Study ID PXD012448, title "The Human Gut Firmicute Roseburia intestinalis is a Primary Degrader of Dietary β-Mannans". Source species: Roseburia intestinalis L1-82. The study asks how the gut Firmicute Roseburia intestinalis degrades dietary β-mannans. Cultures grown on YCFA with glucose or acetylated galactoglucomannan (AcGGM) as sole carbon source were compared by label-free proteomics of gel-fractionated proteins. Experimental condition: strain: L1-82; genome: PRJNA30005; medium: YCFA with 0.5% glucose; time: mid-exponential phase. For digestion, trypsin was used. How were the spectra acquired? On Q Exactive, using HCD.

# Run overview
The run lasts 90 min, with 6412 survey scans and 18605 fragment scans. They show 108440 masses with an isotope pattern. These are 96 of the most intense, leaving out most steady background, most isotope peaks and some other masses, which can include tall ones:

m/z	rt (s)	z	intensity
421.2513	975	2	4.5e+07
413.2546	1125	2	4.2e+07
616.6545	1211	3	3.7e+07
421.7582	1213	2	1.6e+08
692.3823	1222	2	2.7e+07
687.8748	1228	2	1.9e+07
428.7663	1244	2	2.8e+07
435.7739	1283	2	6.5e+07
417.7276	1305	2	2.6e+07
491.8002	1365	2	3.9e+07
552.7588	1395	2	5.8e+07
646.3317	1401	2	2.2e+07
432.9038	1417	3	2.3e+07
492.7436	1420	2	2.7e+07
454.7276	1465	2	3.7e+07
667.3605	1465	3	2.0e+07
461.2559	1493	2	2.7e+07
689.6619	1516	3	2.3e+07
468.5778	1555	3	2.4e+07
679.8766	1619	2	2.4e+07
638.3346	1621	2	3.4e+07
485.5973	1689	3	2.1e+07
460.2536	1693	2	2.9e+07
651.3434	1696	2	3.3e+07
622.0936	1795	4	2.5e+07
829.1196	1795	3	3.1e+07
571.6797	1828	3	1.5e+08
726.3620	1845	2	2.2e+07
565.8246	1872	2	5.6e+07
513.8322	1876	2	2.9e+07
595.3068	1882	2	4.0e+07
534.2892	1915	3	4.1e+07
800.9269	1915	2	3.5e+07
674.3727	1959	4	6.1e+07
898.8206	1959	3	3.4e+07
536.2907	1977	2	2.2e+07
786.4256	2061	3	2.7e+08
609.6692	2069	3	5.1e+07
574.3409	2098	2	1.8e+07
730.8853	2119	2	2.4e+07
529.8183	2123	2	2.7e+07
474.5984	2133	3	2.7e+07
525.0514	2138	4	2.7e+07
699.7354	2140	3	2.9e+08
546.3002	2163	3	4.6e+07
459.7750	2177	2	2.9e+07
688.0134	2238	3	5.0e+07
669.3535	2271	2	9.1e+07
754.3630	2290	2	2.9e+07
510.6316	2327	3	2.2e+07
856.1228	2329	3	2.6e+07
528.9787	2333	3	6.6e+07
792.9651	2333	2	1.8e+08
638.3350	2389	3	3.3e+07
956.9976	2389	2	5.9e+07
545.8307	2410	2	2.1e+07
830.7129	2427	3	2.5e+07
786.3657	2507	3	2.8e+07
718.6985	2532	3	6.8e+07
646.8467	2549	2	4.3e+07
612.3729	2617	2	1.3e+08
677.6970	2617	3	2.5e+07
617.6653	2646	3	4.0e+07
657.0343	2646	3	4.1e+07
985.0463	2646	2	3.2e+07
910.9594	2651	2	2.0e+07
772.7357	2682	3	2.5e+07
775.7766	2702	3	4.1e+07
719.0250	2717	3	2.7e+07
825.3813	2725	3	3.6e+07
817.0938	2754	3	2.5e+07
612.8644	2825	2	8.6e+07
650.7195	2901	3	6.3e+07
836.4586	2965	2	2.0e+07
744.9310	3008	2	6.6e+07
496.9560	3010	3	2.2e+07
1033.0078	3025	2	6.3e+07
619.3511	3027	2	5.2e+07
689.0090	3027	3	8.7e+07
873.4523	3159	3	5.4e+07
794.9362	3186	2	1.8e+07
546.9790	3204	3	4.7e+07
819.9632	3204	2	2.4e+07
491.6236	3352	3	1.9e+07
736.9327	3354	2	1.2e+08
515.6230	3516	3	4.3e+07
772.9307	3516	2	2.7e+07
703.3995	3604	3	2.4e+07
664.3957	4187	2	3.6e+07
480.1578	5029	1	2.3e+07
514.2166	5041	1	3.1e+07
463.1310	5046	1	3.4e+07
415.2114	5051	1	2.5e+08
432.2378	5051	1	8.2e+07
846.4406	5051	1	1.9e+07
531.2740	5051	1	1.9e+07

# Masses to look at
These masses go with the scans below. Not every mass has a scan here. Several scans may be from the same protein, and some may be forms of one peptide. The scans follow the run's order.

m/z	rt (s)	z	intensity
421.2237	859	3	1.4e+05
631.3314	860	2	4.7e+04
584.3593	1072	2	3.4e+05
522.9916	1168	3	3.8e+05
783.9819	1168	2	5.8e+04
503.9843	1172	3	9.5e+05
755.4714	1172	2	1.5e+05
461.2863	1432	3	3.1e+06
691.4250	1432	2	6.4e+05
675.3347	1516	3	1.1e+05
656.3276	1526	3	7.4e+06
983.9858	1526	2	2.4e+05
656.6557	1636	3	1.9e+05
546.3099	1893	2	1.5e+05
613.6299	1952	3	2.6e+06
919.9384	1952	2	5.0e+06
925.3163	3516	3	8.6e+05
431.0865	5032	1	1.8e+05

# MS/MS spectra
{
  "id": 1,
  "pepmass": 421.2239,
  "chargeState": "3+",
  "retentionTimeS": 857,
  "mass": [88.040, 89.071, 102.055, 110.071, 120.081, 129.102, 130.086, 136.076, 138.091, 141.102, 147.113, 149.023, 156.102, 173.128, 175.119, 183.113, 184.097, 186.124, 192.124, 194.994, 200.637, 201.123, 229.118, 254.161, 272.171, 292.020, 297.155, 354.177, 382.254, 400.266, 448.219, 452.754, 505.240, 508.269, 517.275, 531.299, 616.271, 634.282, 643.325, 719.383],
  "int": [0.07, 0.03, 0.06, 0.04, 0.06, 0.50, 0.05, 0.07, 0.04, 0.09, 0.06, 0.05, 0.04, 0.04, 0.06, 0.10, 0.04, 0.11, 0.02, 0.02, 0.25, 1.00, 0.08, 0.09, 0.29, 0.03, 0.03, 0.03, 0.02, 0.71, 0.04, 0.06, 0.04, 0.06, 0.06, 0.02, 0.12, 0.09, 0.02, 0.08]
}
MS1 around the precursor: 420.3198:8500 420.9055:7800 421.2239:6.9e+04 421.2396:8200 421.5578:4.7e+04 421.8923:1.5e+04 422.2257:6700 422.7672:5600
Labelled peaks: a1 = 88.040, imm(E) = 102.055, imm(F) = 120.081, y1-H2O = 129.102, y1-NH3 = 130.086, y1 = 147.113, internal GK = 186.124, y3-NH3(2+) = 192.124, y3(2+) = 200.637, a2 = 201.123, b2 = 229.118, internal PR = 254.161, y3-H2O = 382.254, y3 = 400.266, internal KGFD = 448.219, y8(2+) = 452.754, y9-H2O(2+) = 508.269, y9(2+) = 517.275, y6 = 719.383
Leading candidate: DLEGKGFDPRK, probability 99%

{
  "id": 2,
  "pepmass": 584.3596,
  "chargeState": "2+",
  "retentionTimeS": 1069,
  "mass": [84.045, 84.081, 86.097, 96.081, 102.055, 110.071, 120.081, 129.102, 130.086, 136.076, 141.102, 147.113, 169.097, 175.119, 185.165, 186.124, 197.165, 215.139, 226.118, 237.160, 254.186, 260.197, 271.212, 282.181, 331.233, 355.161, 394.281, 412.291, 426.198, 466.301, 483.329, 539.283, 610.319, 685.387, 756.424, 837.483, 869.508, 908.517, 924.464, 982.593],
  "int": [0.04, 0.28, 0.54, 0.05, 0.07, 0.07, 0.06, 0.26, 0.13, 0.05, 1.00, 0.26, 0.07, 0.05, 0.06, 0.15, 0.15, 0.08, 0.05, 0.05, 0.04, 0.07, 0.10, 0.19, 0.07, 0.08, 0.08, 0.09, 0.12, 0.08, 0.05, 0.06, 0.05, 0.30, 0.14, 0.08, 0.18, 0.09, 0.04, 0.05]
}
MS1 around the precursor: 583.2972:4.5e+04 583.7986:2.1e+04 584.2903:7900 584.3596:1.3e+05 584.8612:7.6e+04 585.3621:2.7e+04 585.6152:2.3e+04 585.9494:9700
Labelled peaks: imm(E-H2O) = 84.045, imm(K-NH3) = 84.081, imm(L/I) = 86.097, imm(E) = 102.055, y1-H2O = 129.102, y1-NH3 = 130.086, internal AP-CO = 141.102, y1 = 147.113, internal AP = 169.097, internal APG = 226.118, y2 = 260.197, a2 = 271.212, b2-NH3 = 282.181, y3 = 331.233, internal PGAE = 355.161, b3-H2O = 394.281, b3 = 412.291, internal PGAEA = 426.198, b4-NH3 = 466.301, b4 = 483.329, internal PGAEAI = 539.283, y7 = 685.387, y8 = 756.424, b8 = 837.483, y9 = 869.508, b9 = 908.517, y10 = 982.593
Leading candidate: K(cam)LLAPGAEAIK, probability 45%; else (cam)-KLLAPGAEAIK, probability 40%
Too few site-determining ions to place the modification firmly.

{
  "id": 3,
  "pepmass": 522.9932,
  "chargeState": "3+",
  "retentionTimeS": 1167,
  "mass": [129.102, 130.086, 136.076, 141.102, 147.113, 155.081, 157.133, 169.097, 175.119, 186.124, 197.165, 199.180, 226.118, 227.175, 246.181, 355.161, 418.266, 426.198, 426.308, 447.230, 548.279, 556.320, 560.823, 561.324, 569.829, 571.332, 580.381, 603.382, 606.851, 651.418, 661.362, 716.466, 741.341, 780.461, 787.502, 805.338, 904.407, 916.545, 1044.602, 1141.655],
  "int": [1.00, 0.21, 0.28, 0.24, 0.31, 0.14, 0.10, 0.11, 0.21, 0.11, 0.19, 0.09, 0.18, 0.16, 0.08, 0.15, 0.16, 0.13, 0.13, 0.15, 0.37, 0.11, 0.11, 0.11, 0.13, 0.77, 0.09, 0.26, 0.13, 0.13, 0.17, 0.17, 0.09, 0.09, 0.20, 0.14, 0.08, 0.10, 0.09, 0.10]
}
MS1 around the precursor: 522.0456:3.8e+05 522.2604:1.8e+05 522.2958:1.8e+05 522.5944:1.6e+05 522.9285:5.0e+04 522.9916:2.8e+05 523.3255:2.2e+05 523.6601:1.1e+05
Labelled peaks: y1-H2O = 129.102, y1-NH3 = 130.086, y1 = 147.113, internal APG = 226.118, y2 = 246.181, internal PGAE = 355.161, y4 = 418.266, internal PGAEA = 426.198, b4 = 426.308, y11(2+) = 571.332, b6 = 580.381, y5 = 603.382, y12(2+) = 606.851, b7 = 651.418, y6 = 716.466, b8 = 780.461, y7 = 787.502, y8 = 916.545, y10 = 1044.602, y11 = 1141.655
Leading candidate: KLLAPGAEAIK(cam)ATVK, probability 90%

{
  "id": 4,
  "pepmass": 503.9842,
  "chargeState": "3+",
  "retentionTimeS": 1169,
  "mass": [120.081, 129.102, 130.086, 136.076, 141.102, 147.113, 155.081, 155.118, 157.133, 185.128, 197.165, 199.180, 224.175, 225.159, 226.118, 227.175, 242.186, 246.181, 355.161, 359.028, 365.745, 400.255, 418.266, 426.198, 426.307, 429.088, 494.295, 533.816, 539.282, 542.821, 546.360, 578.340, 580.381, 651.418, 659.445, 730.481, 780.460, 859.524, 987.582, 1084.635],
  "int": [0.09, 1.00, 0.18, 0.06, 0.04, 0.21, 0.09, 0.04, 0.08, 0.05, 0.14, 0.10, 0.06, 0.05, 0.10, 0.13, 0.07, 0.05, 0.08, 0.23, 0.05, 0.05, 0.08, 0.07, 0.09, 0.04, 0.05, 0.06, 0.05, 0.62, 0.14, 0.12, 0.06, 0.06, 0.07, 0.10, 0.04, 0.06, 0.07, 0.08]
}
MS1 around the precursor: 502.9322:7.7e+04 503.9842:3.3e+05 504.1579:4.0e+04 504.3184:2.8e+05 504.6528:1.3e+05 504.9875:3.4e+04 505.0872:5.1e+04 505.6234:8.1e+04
Relative to scan 3, this peptide measures about 57.03 Da lighter. Shared peaks include scan 3's b4, b6, b7, b8, y1, y2 and y4. Shifted by that mass: scan 3's y5 to 546.360, y6 to 659.445, y7 to 730.481, y8 to 859.524, y10 to 987.582.
Labelled peaks: y1-H2O = 129.102, y1-NH3 = 130.086, y1 = 147.113, internal PG = 155.081, internal LA-CO = 157.133, internal LA = 185.128, internal LL-CO = 199.180, b2-H2O = 224.175, b2-NH3 = 225.159, internal APG = 226.118, internal LL = 227.175, b2 = 242.186, y2 = 246.181, internal PGAE = 355.161, y7(2+) = 365.745, y4-H2O = 400.255, y4 = 418.266, internal PGAEA = 426.198, b4 = 426.307, y10(2+) = 494.295, y11-H2O(2+) = 533.816, internal PGAEAI = 539.282, y11(2+) = 542.821, y5 = 546.360, y12(2+) = 578.340, b6 = 580.381, b7 = 651.418, y6 = 659.445, y7 = 730.481, b8 = 780.460, y8 = 859.524, y10 = 987.582, y11 = 1084.635
Leading candidate: KLLAPGAEAIKATVK, probability 99%

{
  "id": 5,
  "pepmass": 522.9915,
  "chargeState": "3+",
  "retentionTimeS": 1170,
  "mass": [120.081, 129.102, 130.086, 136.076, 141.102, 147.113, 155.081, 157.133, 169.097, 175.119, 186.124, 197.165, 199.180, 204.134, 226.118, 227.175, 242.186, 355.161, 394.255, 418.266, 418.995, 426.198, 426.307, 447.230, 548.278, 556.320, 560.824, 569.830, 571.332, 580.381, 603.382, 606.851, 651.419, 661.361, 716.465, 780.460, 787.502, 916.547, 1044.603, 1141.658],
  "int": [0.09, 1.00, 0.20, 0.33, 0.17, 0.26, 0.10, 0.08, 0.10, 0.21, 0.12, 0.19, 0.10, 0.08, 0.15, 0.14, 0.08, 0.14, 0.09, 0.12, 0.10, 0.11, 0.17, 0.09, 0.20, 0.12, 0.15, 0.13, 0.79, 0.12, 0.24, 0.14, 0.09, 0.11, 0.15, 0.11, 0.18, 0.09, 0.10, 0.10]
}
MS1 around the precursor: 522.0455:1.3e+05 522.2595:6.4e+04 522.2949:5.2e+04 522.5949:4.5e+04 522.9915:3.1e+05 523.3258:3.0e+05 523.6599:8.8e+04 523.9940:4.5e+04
Same precursor as scan 3 and at about the same time. Shared peaks include scan 3's y5, y6, y7, y8, y10, y11, y11(2+) and y12(2+).
Labelled peaks: y1-H2O = 129.102, y1-NH3 = 130.086, internal AP-CO = 141.102, y1 = 147.113, internal PG = 155.081, internal AP = 169.097, internal LL-CO = 199.180, internal APG = 226.118, internal LL = 227.175, b2 = 242.186, internal PGAE = 355.161, y7(2+) = 394.255, y4 = 418.266, internal PGAEA = 426.198, b4 = 426.307, y11(2+) = 571.332, b6 = 580.381, y5 = 603.382, y12(2+) = 606.851, b7 = 651.419, y6 = 716.465, b8 = 780.460, y7 = 787.502, y8 = 916.547, y10 = 1044.603, y11 = 1141.658
Leading candidate: KLLAPGAEAIK(cam)ATVK, probability 90%

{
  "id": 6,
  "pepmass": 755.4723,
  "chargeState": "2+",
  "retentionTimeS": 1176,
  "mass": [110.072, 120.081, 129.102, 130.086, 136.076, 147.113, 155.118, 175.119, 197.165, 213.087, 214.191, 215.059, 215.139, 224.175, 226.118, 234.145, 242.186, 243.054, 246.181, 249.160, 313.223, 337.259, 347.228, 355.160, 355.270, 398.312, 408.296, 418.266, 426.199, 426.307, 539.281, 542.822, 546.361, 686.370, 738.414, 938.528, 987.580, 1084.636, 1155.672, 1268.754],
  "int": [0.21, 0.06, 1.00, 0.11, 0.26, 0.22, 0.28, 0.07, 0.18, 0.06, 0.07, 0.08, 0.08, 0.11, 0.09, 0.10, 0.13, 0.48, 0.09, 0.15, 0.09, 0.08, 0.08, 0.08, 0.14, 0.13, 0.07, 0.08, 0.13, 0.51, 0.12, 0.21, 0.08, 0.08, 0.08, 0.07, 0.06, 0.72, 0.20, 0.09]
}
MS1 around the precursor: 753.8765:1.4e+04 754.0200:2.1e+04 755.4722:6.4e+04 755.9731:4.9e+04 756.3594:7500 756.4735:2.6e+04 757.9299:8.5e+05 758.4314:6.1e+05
Same neutral mass as scan 4, in a different charge state and at about the same time. Recurring here: that scan's b4, y1, y2, y4, y5, y10, y11 and y11(2+).
Labelled peaks: y1-H2O = 129.102, y1-NH3 = 130.086, y1 = 147.113, a2 = 214.191, b2-H2O = 224.175, internal APG = 226.118, b2 = 242.186, y2 = 246.181, internal AIK = 313.223, b3-H2O = 337.259, y3 = 347.228, internal PGAE = 355.160, b3 = 355.270, a4 = 398.312, b4-H2O = 408.296, y4 = 418.266, internal PGAEA = 426.199, b4 = 426.307, internal PGAEAI = 539.281, y11(2+) = 542.822, y5 = 546.361, y10 = 987.580, y11 = 1084.636, y12 = 1155.672, y13 = 1268.754
Leading candidate: KLLAPGAEAIKATVK, probability 99%

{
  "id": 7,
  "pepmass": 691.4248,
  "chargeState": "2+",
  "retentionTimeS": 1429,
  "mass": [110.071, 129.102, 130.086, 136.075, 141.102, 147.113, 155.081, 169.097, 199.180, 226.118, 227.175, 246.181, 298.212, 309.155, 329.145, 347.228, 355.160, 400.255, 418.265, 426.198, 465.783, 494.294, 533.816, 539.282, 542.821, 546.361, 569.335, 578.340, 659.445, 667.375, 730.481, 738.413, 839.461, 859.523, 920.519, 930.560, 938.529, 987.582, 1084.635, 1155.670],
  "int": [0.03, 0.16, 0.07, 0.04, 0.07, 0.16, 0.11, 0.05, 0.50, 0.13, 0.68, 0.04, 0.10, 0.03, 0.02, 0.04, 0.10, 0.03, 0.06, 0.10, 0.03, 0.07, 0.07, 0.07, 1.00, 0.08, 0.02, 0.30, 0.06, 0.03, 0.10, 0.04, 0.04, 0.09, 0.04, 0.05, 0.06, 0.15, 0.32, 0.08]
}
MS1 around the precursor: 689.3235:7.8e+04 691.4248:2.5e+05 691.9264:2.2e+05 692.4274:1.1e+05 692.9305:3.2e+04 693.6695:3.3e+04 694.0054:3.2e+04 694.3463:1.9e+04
Compared with scan 6, this peptide measures about 128.10 Da lighter. Shared peaks include that scan's y2, y3, y4, y5, y10, y11, y11(2+) and y12. Moved by the same mass: that scan's b3 to 227.175 (b2 here), b4 to 298.212 (b3 here).
Labelled peaks: y1-H2O = 129.102, y1-NH3 = 130.086, internal AP-CO = 141.102, y1 = 147.113, internal PG = 155.081, internal AP = 169.097, a2 = 199.180, internal APG = 226.118, b2 = 227.175, y2 = 246.181, b3 = 298.212, internal GAEA = 329.145, y3 = 347.228, internal PGAE = 355.160, y4-H2O = 400.255, y4 = 418.265, internal PGAEA = 426.198, y9(2+) = 465.783, y10(2+) = 494.294, y11-H2O(2+) = 533.816, internal PGAEAI = 539.282, y11(2+) = 542.821, y5 = 546.361, y12-H2O(2+) = 569.335, y12(2+) = 578.340, y6 = 659.445, y7 = 730.481, y8 = 859.523, y9 = 930.560, y10 = 987.582, y11 = 1084.635, y12 = 1155.670
Leading candidate: LLAPGAEAIKATVK, probability 99%

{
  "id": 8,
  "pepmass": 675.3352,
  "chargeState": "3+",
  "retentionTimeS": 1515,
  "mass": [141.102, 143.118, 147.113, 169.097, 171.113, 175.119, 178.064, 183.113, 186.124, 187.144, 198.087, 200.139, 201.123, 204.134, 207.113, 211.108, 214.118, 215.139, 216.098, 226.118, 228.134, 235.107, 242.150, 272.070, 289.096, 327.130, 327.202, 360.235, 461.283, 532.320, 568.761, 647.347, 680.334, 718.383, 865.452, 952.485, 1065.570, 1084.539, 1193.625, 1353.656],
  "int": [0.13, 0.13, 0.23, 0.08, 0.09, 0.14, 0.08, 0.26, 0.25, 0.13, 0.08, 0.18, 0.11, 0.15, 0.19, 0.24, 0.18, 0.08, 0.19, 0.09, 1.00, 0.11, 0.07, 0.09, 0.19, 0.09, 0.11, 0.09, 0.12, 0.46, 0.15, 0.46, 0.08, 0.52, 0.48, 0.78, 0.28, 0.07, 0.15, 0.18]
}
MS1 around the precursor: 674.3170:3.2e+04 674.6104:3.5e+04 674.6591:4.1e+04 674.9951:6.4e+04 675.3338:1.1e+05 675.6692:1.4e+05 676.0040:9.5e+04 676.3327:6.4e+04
Labelled peaks: nothing assigned
Leading candidate: not identified

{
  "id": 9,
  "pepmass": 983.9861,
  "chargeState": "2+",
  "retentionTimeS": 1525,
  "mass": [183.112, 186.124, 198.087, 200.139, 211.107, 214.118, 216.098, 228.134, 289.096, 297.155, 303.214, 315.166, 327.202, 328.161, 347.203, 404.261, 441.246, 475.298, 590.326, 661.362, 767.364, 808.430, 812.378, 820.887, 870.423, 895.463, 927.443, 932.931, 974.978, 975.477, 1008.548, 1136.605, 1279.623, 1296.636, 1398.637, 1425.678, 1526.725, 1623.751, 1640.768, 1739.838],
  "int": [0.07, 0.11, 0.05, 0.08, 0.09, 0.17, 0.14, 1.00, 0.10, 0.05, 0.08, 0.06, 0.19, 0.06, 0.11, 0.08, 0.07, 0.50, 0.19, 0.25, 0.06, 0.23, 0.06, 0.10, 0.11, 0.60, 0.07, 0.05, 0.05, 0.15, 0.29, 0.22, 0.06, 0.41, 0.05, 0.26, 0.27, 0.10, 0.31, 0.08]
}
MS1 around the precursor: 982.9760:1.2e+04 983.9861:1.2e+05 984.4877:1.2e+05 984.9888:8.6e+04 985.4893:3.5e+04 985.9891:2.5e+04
Labelled peaks: internal NV-CO = 186.124, internal NT-H2O = 198.087, a2 = 200.139, b2-NH3 = 211.107, internal NV = 214.118, internal NT = 216.098, b2 = 228.134, internal C(cam)Q = 289.096, internal VNT-H2O = 297.155, y2 = 303.214, internal VNT = 315.166, b3 = 327.202, internal NVN = 328.161, y3 = 404.261, b4 = 441.246, y4 = 475.298, y5 = 590.326, y6 = 661.362, y7 = 808.430, y14-NH3(2+) = 812.378, y14(2+) = 820.887, y15(2+) = 870.423, y8 = 895.463, y16(2+) = 927.443, parent-H2O(2+) = 974.978, parent-NH3(2+) = 975.477, y9 = 1008.548, y10 = 1136.605, y11 = 1296.636, y12 = 1425.678, y13 = 1526.725, y14-NH3 = 1623.751, y14 = 1640.768, y15 = 1739.838
Leading candidate: INVNTEC(cam)QLSFADATRK, probability 99%

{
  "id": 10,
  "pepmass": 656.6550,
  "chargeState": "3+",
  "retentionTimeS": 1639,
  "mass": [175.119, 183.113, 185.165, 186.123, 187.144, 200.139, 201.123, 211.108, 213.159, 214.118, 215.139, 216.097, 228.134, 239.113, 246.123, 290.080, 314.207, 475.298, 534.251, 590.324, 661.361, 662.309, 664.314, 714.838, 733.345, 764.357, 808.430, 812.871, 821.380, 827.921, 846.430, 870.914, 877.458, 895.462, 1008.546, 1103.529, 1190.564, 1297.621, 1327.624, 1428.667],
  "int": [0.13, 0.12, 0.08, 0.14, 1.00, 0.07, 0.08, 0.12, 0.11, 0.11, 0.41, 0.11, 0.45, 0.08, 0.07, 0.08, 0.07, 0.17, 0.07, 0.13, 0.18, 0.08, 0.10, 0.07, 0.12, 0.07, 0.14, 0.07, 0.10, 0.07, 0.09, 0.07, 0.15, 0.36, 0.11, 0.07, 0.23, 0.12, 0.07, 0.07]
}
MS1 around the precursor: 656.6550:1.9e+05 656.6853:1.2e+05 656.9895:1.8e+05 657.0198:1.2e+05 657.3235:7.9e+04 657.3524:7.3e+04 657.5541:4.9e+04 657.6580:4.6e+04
Compared with scan 9, the neutral mass is about 0.99 Da heavier. The peaks in common include scan 9's b2, y4, y5, y6, y7, y8 and y9. Shifted by that mass, divided by the ion's charge: scan 9's y11 to 1297.621, y14(2+) to 821.380, y15(2+) to 870.914.
Labelled peaks: a2 = 200.139, b2-NH3 = 211.108, b2 = 228.134, y4 = 475.298, y5 = 590.324, y6 = 661.361, y13(2+) = 764.357, y7 = 808.430, y14-NH3(2+) = 812.871, y14(2+) = 821.380, y15(2+) = 870.914, y8-H2O = 877.458, y8 = 895.462, y9 = 1008.546, y11 = 1297.621
Leading candidate: INVNTEC(cam)Q(deam)LSFADATRK, probability 95%

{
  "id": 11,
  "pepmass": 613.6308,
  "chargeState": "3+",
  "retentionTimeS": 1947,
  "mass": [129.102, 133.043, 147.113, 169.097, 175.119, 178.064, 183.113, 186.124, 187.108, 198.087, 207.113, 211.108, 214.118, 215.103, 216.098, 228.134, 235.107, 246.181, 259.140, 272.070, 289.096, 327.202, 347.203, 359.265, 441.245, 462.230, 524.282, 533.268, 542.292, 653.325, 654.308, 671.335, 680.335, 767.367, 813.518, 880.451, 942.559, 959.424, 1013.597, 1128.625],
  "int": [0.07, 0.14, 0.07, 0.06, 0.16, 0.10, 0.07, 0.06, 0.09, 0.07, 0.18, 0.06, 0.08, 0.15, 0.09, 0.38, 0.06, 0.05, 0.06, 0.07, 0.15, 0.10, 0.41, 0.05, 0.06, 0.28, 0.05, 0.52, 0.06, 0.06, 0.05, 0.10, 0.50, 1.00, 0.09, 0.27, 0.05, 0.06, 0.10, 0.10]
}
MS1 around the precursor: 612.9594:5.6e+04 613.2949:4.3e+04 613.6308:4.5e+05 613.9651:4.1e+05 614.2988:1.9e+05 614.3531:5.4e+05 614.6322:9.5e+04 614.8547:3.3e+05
Relative to scan 9, the neutral mass is about 128.09 Da lighter. Shared peaks include that scan's b2, b3 and b4. Shifted by that mass: scan 9's y4 to 347.203 (y3 here), y5 to 462.230 (y4 here), y6 to 533.268 (y5 here), y7 to 680.335 (y6 here), y8 to 767.367 (y7 here).
Labelled peaks: imm(C(cam)) = 133.043, y1 = 175.119, internal NV-CO = 186.124, internal NT-H2O = 198.087, internal SF-CO = 207.113, b2-NH3 = 211.108, internal NV = 214.118, internal NT = 216.098, b2 = 228.134, internal SF = 235.107, y2-NH3 = 259.140, internal C(cam)Q = 289.096, b3 = 327.202, y3 = 347.203, b4 = 441.245, y4 = 462.230, b5-H2O = 524.282, y5 = 533.268, b5 = 542.292, b6-H2O = 653.325, b6-NH3 = 654.308, b6 = 671.335, y6 = 680.335, y7 = 767.367, y8 = 880.451, b8 = 959.424
Leading candidate: INVNTEC(cam)QLSFADATR, probability 99%
Further peaks fit a co-eluting peptide: VDAENNLLLVK [z=2] - y1 = 147.113, b2 = 215.103, y2 = 246.181, y3 = 359.265, y7 = 813.518, y8 = 942.559, y9 = 1013.597, y10 = 1128.625

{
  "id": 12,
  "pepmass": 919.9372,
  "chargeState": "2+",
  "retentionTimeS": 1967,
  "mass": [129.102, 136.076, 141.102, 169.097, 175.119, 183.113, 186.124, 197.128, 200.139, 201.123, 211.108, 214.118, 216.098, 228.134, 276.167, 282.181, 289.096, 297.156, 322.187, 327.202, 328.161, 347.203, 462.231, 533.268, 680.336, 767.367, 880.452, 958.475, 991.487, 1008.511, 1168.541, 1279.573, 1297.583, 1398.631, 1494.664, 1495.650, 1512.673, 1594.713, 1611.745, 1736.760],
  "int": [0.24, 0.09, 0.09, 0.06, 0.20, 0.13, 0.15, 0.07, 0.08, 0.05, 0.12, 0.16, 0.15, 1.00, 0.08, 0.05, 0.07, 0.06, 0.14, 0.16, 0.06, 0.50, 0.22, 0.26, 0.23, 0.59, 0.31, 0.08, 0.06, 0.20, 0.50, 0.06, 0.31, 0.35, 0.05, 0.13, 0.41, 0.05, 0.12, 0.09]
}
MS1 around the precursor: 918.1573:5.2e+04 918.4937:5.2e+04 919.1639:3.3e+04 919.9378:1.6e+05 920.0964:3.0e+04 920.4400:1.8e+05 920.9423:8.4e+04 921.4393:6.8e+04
The same neutral mass as scan 11, at another charge and at about the same time. Recurring here: scan 11's b3, y1, y3, y4, y5, y6, y7 and y8.
Labelled peaks: y1 = 175.119, internal LS-H2O = 183.113, internal NV-CO = 186.124, a2 = 200.139, internal LS = 201.123, b2-NH3 = 211.108, internal NV = 214.118, internal NT = 216.098, b2 = 228.134, y2 = 276.167, internal C(cam)Q = 289.096, b3 = 327.202, internal NVN = 328.161, y3 = 347.203, y4 = 462.231, y5 = 533.268, y6 = 680.336, y7 = 767.367, y8 = 880.452, y9-NH3 = 991.487, y9 = 1008.511, y10 = 1168.541, y11-H2O = 1279.573, y11 = 1297.583, y12 = 1398.631, y13-H2O = 1494.664, y13-NH3 = 1495.650, y13 = 1512.673, y14-NH3 = 1594.713, y14 = 1611.745
Leading candidate: INVNTEC(cam)QLSFADATR, probability 99%

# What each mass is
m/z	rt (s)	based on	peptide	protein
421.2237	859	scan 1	DLEGKGFDPRK	fba
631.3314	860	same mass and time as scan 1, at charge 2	DLEGKGFDPRK	fba
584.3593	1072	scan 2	K(cam)LLAPGAEAIK (site uncertain)	fba
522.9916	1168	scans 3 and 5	KLLAPGAEAIK(cam)ATVK	fba
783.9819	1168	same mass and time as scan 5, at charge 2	KLLAPGAEAIK(cam)ATVK	fba
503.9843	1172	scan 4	KLLAPGAEAIKATVK	fba
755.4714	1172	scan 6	KLLAPGAEAIKATVK	fba
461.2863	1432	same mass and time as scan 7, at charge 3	LLAPGAEAIKATVK	fba
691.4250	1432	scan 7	LLAPGAEAIKATVK	fba
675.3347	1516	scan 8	no label	-
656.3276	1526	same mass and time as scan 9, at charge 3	INVNTEC(cam)QLSFADATRK	fba
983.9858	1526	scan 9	INVNTEC(cam)QLSFADATRK	fba
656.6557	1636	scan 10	INVNTEC(cam)Q(deam)LSFADATRK	fba
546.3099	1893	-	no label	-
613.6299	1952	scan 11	INVNTEC(cam)QLSFADATR	fba
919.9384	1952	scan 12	INVNTEC(cam)QLSFADATR	fba
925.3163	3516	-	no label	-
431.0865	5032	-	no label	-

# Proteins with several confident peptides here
- Scans 1, 2, 3, 4, 5, 6, 7, 9, 10, 11 and 12: 6 peptides of Fructose-1,6-bisphosphate aldolase, class II (fba, C7G5D8). These scans cover residues 228-244 and 251-275 of its 288 residues.